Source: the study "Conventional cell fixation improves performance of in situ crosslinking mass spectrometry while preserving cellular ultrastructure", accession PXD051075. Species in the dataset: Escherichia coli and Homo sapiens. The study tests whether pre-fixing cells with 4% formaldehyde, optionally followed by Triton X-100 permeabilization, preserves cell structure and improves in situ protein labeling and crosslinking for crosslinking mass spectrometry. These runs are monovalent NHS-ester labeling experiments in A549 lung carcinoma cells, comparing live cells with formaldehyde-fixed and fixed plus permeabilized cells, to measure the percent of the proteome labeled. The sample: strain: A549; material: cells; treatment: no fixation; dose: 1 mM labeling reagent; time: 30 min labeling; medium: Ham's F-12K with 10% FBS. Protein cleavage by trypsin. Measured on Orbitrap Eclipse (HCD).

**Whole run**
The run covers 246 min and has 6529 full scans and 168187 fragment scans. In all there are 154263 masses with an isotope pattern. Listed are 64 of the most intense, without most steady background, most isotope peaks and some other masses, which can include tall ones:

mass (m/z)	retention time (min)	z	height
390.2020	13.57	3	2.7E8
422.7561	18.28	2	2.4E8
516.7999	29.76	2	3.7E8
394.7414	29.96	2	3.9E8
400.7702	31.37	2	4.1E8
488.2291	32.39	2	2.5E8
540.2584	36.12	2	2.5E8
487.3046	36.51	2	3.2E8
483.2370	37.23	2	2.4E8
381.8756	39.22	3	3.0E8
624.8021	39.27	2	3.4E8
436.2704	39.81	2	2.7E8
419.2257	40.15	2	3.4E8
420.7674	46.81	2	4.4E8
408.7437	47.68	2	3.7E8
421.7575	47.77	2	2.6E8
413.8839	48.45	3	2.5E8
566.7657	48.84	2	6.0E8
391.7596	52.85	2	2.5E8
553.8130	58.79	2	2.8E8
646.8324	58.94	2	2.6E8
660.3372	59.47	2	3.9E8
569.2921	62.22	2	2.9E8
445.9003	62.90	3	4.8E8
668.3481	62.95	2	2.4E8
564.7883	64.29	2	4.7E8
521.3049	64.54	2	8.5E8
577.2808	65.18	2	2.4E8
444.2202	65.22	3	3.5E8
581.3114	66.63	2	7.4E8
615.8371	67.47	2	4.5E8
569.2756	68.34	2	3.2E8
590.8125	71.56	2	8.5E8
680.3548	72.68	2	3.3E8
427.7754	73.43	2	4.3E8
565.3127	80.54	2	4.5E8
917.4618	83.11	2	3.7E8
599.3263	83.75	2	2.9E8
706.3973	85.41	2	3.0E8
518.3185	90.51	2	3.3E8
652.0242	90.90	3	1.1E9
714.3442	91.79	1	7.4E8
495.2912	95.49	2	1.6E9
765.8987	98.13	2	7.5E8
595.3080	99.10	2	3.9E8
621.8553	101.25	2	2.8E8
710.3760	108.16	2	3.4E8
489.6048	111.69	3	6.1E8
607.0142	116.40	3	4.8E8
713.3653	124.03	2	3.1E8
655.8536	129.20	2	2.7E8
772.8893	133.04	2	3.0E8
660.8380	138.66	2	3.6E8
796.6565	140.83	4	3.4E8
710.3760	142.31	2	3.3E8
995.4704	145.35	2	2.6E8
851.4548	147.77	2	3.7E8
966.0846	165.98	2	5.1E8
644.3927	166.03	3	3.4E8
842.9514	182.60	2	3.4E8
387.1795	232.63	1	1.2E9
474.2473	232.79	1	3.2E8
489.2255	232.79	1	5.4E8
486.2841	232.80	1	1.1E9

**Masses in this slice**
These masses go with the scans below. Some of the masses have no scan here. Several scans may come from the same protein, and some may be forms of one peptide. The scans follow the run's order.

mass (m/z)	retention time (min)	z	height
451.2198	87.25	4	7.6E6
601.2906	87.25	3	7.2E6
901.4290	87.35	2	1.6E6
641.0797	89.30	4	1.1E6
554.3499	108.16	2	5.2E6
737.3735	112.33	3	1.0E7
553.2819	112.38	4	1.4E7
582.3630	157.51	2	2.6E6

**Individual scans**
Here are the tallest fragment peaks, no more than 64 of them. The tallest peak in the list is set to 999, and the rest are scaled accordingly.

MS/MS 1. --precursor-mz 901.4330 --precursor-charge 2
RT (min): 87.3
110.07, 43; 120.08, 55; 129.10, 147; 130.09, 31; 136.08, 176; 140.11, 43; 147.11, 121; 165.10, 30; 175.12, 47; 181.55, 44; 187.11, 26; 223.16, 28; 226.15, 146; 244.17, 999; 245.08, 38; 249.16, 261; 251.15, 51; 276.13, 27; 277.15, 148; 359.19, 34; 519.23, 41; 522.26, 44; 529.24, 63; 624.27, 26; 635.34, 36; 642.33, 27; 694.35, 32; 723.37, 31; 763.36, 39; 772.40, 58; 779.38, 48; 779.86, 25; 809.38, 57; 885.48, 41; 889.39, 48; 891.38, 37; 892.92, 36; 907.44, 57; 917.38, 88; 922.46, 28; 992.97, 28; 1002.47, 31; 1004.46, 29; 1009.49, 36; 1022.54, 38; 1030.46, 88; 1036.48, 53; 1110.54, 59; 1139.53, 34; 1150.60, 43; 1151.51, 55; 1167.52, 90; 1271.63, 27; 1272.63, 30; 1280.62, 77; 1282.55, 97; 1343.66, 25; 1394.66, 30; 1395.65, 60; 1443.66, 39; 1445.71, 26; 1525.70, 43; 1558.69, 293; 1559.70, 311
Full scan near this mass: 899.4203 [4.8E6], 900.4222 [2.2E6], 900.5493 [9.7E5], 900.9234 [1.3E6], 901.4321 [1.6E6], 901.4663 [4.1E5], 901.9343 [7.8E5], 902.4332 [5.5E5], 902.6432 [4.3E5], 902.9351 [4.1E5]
Labelled peaks: y1 (147.11), y2 (244.17), y3 (359.19), y4 (522.26), y5 (635.34), y6 (772.40), y7 (885.48), y8 (1022.54), y10 (1150.60), y12 (1394.66), y13 (1525.70), y13(2+) (763.36), b2 (277.15), b8 (917.38), b9 (1030.46), b10 (1167.52), b11 (1280.62), b12 (1443.66), b13 (1558.69), b13(2+) (779.86), y1-18 (129.10), y1-17 (130.09), y2-18 (226.15), a2 (249.16), a8 (889.39), a9 (1002.47), a10 (1139.53), precursor-17(2+) (892.92), int. HL-28 (223.16), int. DE (245.08), int. HL (251.15), int. HIYD (529.24), H immonium (110.07), Y immonium (136.08), b13 13C (1559.70)
Best candidate: YLMDEGAHLHIYDPK [99%]
From: UDP-glucose 6-dehydrogenase (UGDH, O60701)

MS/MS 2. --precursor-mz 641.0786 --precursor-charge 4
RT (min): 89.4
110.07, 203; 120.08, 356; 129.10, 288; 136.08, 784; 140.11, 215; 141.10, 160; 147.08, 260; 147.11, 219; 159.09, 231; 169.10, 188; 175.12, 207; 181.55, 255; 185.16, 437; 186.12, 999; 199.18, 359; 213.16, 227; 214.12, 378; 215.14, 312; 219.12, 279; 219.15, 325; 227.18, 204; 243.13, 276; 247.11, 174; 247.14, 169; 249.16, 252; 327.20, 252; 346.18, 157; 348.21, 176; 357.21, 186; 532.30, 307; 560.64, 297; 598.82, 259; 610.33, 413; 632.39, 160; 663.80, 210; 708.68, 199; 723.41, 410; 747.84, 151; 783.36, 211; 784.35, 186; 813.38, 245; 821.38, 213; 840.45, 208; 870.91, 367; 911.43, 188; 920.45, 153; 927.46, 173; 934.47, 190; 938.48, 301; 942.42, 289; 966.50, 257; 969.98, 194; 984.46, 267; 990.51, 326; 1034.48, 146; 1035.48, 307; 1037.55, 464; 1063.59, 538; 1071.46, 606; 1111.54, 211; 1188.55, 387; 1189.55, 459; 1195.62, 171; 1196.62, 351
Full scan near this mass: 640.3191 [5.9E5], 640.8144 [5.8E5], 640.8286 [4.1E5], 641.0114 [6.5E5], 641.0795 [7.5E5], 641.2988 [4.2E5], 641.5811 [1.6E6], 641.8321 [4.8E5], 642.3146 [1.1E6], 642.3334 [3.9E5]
Labelled peaks: y1 (175.12), y9 (1034.48), y11 (1188.55), b5 (610.33), b6 (723.41), y17-17(2+) (911.43), H immonium (110.07), y11 13C (1189.55)
Best candidate: VPREQIVVDLSHPGVSEDDQVSR [60%]; or none of these [40%]
From: UDP-glucose 6-dehydrogenase (UGDH, O60701), if the peptide is right

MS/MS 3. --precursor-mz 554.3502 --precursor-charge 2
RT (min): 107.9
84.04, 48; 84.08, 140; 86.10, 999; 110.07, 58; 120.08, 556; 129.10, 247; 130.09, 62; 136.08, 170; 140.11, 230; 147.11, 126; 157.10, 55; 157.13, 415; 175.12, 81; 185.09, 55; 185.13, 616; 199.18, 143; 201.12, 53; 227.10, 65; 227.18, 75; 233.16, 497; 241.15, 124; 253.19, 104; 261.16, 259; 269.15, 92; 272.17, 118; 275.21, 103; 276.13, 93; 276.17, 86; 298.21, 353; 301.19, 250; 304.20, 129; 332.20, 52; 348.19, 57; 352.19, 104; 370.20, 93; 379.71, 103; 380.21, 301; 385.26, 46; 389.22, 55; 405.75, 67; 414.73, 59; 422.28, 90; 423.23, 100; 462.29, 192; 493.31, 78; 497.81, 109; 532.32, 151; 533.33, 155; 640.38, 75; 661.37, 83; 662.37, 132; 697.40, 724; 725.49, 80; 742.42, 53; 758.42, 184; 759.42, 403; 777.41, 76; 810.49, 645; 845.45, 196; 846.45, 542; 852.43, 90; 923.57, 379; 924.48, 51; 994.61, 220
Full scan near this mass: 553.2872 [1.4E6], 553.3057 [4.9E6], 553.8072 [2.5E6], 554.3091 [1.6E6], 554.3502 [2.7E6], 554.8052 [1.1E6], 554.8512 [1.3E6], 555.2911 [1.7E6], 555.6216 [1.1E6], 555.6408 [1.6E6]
Labelled peaks: y1 (147.11), y2 (275.21), y3 (422.28), y4 (493.31), y5 (640.38), y6 (697.40), y7 (810.49), y7(2+) (405.75), y8 (923.57), y8(2+) (462.29), y9 (994.61), y9(2+) (497.81), b2 (185.13), b3 (298.21), y1-18 (129.10), y1-17 (130.09), a2 (157.13), int. IL-28 (199.18), int. IL (227.18), int. GFA (276.13), int. FK (276.17), int. LGFA (389.22), K-17 immonium (84.08), L/I immonium (86.10), F immonium (120.08)
Best candidate: IAILGFAFKK [99%]
From: UDP-glucose 6-dehydrogenase (UGDH, O60701)
Probable second peptide in the scan: FLSPEFIPR, 2+, precursor 553.31. Ions: y1 (175.12), b2 (261.16), y2 (272.17), b3 (348.19), y3 (385.26), y4 (532.32), y5 (661.37), y6 (758.42), y7 (845.45)

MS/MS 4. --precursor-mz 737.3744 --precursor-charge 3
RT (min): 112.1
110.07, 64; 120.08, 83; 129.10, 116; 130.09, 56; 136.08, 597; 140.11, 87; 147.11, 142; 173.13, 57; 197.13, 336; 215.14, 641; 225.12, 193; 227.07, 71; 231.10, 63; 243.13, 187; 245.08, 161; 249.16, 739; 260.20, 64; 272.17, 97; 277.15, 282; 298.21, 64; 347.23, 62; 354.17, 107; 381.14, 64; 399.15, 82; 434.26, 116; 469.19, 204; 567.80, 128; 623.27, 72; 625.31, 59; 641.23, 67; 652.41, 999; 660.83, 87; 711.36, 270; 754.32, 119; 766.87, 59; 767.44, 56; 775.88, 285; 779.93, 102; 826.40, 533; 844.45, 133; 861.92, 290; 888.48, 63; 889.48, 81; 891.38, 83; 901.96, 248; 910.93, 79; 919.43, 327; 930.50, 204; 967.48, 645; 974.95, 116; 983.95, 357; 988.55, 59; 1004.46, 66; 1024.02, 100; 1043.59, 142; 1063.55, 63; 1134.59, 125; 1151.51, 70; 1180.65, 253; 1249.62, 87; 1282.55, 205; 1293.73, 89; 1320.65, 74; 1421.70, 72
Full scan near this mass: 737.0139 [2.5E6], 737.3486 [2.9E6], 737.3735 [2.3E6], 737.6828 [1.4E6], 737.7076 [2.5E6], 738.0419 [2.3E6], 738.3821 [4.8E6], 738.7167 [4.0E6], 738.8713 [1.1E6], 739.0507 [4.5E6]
Relative to scan 1, this peptide measures about 408.25 Da heavier. Shared peaks include scan 1's b2. Moved by the same mass: scan 1's y2 to 652.41 (y5 here), y3 to 767.44 (y6 here), y4 to 930.50 (y7 here), y5 to 1043.59 (y8 here), y6 to 1180.65 (y9 here).
Labelled peaks: y2 (272.17), y5 (652.41), y6 (767.44), y7 (930.50), y8 (1043.59), y9 (1180.65), y10 (1293.73), y13(2+) (779.93), y14(2+) (844.45), y15(2+) (901.96), y16(2+) (967.48), y17(2+) (1024.02), b2 (277.15), a2 (249.16), int. VP (197.13), int. DE-18 (227.07), int. DE (245.08), H immonium (110.07), Y immonium (136.08)
Best candidate: YLMDEGAHLHIYDPK[+56.0262]VPR [80%]; or none of these [20%]
From: UDP-glucose 6-dehydrogenase (UGDH, O60701), if the peptide is right

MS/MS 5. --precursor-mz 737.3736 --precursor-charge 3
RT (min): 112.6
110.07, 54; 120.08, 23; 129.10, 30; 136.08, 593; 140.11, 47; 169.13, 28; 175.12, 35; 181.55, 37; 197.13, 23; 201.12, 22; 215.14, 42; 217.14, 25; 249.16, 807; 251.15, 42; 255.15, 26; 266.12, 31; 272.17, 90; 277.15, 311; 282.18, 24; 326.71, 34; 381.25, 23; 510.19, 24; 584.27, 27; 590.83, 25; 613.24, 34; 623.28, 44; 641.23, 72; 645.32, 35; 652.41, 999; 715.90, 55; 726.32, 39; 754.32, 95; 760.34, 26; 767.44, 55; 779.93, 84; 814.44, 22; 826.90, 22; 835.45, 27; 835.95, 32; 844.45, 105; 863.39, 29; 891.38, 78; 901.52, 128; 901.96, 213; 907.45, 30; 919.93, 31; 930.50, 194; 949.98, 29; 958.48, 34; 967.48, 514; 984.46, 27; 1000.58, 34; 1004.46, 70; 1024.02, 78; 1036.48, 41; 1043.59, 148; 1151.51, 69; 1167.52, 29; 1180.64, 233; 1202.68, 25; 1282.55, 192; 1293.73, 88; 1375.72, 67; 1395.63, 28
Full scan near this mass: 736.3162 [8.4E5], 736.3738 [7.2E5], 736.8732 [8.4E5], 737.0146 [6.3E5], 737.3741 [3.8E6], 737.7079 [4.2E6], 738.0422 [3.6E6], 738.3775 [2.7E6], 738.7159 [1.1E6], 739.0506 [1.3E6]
Against scan 1, the neutral mass is about 408.25 Da heavier. The peaks in common include scan 1's b2 and b10. Moved by the same mass: that scan's y2 to 652.41 (y5 here), y3 to 767.44 (y6 here), y4 to 930.50 (y7 here), y5 to 1043.59 (y8 here), y6 to 1180.64 (y9 here).
Labelled peaks: y1 (175.12), y2 (272.17), y5 (652.41), y5(2+) (326.71), y6 (767.44), y7 (930.50), y8 (1043.59), y9 (1180.64), y9(2+) (590.83), y10 (1293.73), y11(2+) (715.90), y13(2+) (779.93), y14(2+) (844.45), y15(2+) (901.96), y16(2+) (967.48), y16(3+) (645.32), y17(2+) (1024.02), b2 (277.15), b10 (1167.52), b10(2+) (584.27), y2-17 (255.15), y14-18(2+) (835.45), y16-18(2+) (958.48), a2 (249.16), int. VP-28 (169.13), int. VP (197.13), int. HL (251.15), int. GAH (266.12), int. PK[+56.0262] (282.18), int. PK[+56.0262]V (381.25), H immonium (110.07), Y immonium (136.08), y14-18(2+) 13C (835.95)
Best candidate: YLMDEGAHLHIYDPK[+56.0262]VPR [85%]; or none of these [15%]
From: UDP-glucose 6-dehydrogenase (UGDH, O60701)

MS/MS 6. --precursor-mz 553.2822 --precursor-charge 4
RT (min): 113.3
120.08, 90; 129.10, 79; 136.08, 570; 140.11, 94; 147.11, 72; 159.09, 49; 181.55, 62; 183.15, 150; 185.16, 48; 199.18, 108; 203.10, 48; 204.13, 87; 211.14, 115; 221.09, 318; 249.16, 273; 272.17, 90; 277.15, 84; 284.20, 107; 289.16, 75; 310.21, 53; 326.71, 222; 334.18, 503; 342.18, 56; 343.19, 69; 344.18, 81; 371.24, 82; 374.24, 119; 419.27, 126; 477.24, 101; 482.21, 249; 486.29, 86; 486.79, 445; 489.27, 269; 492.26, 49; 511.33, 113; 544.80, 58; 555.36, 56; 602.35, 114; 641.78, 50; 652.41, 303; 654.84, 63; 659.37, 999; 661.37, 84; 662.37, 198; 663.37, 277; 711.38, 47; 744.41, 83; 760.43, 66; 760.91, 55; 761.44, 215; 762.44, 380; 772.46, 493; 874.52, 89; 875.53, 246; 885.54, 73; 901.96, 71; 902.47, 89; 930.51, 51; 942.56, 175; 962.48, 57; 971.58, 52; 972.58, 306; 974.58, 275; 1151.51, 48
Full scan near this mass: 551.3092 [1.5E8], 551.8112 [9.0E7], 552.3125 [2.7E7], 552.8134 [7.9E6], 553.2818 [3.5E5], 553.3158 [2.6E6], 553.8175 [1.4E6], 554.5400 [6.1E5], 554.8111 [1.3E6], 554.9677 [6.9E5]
Labelled peaks: y2 (272.17), y3 (371.24), y4 (555.36), y5 (652.41), y5(2+) (326.71), y7 (930.51), y15(2+) (901.96), b2 (277.15), a2 (249.16), Y immonium (136.08), y15(2+) 13C (902.47)
Best candidate: YLMDEGAHLHIYDPK[+56.0262]VPR [40%]; or none of these [60%]
From: UDP-glucose 6-dehydrogenase (UGDH, O60701), if the peptide is right

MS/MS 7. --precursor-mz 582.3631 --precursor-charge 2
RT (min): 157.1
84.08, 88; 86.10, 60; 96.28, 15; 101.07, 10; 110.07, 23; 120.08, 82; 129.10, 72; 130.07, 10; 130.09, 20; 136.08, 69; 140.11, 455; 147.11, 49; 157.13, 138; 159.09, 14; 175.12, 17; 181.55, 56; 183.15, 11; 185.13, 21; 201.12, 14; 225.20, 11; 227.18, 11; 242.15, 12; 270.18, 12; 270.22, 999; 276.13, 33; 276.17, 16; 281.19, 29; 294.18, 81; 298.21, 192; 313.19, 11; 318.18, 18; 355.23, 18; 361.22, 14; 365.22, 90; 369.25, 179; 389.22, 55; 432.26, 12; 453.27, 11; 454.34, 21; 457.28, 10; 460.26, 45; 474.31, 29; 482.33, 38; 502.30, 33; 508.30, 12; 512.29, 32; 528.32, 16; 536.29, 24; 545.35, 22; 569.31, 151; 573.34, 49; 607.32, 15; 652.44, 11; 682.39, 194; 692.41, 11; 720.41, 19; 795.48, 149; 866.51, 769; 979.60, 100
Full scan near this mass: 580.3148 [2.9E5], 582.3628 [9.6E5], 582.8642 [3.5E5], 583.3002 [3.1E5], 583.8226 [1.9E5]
Labelled peaks: y1 (147.11), y2 (294.18), y3 (365.22), y4 (512.29), y5 (569.31), y6 (682.39), y7 (795.48), y8 (866.51), y9 (979.60), b2 (298.21), b3 (369.25), b4 (482.33), b6 (652.44), y1-18 (129.10), y1-17 (130.09), y2-18 (276.17), b2-17 (281.19), a1 (157.13), a2 (270.22), a4 (454.34), int. IA (185.13), int. IL (227.18), int. GFA (276.13), int. LGF (318.18), int. AILG (355.23), int. LGFA (389.22), K-17 immonium (84.08), L/I immonium (86.10), F immonium (120.08)
Best candidate: K[+56.0262]IAILGFAFK [85%]; or none of these [15%]
From: UDP-glucose 6-dehydrogenase (UGDH, O60701)

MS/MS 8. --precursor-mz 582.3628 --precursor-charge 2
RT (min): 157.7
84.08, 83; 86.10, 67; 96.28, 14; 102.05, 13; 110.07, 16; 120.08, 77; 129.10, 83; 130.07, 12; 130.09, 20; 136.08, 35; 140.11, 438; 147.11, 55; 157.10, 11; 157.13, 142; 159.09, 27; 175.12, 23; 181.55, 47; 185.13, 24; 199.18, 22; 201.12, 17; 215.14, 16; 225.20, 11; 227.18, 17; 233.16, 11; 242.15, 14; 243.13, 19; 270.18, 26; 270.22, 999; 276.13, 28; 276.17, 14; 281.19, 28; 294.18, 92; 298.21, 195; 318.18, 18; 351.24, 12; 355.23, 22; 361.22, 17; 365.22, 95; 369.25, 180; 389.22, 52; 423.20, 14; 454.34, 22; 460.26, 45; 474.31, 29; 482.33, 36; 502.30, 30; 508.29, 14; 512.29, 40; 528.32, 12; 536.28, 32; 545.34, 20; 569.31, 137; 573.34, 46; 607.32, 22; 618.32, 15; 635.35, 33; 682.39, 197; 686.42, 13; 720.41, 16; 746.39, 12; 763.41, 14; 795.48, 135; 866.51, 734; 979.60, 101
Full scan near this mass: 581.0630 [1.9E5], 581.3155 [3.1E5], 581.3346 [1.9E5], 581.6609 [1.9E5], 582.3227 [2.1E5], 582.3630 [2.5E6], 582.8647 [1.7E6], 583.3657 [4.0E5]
Same precursor as scan 7. Shared peaks include scan 7's y2, y3, y4, y5, y6, y7, y8 and y9.
Labelled peaks: y1 (147.11), y2 (294.18), y3 (365.22), y4 (512.29), y5 (569.31), y6 (682.39), y7 (795.48), y8 (866.51), y9 (979.60), b2 (298.21), b3 (369.25), b4 (482.33), y1-18 (129.10), y1-17 (130.09), y2-18 (276.17), b2-17 (281.19), b3-18 (351.24), a1 (157.13), a2 (270.22), a4 (454.34), int. IA (185.13), int. IL-28 (199.18), int. IL (227.18), int. GFA (276.13), int. LGF (318.18), int. AILG (355.23), int. LGFA (389.22), int. GFAF (423.20), K-17 immonium (84.08), L/I immonium (86.10), F immonium (120.08)
Best candidate: K[+56.0262]IAILGFAFK [90%]
From: UDP-glucose 6-dehydrogenase (UGDH, O60701)

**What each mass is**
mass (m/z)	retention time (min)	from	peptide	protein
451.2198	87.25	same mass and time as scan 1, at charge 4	YLMDEGAHLHIYDPK	UGDH
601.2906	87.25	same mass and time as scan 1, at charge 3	YLMDEGAHLHIYDPK	UGDH
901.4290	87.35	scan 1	YLMDEGAHLHIYDPK	UGDH
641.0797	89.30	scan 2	VPREQIVVDLSHPGVSEDDQVSR (uncertain)	UGDH, if the peptide is right
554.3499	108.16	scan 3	IAILGFAFKK	UGDH
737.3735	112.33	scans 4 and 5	YLMDEGAHLHIYDPK[+56.0262]VPR	UGDH
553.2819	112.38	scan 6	YLMDEGAHLHIYDPK[+56.0262]VPR (only a guess)	UGDH, if the peptide is right
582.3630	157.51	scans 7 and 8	K[+56.0262]IAILGFAFK	UGDH

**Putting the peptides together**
- Scans 1, 3, 5, 7 and 8: 4 peptides of UDP-glucose 6-dehydrogenase (UGDH, O60701). These scans cover residues 330-340 and 356-373 of its 494 residues. Scans 2, 4 and 6 may belong here too.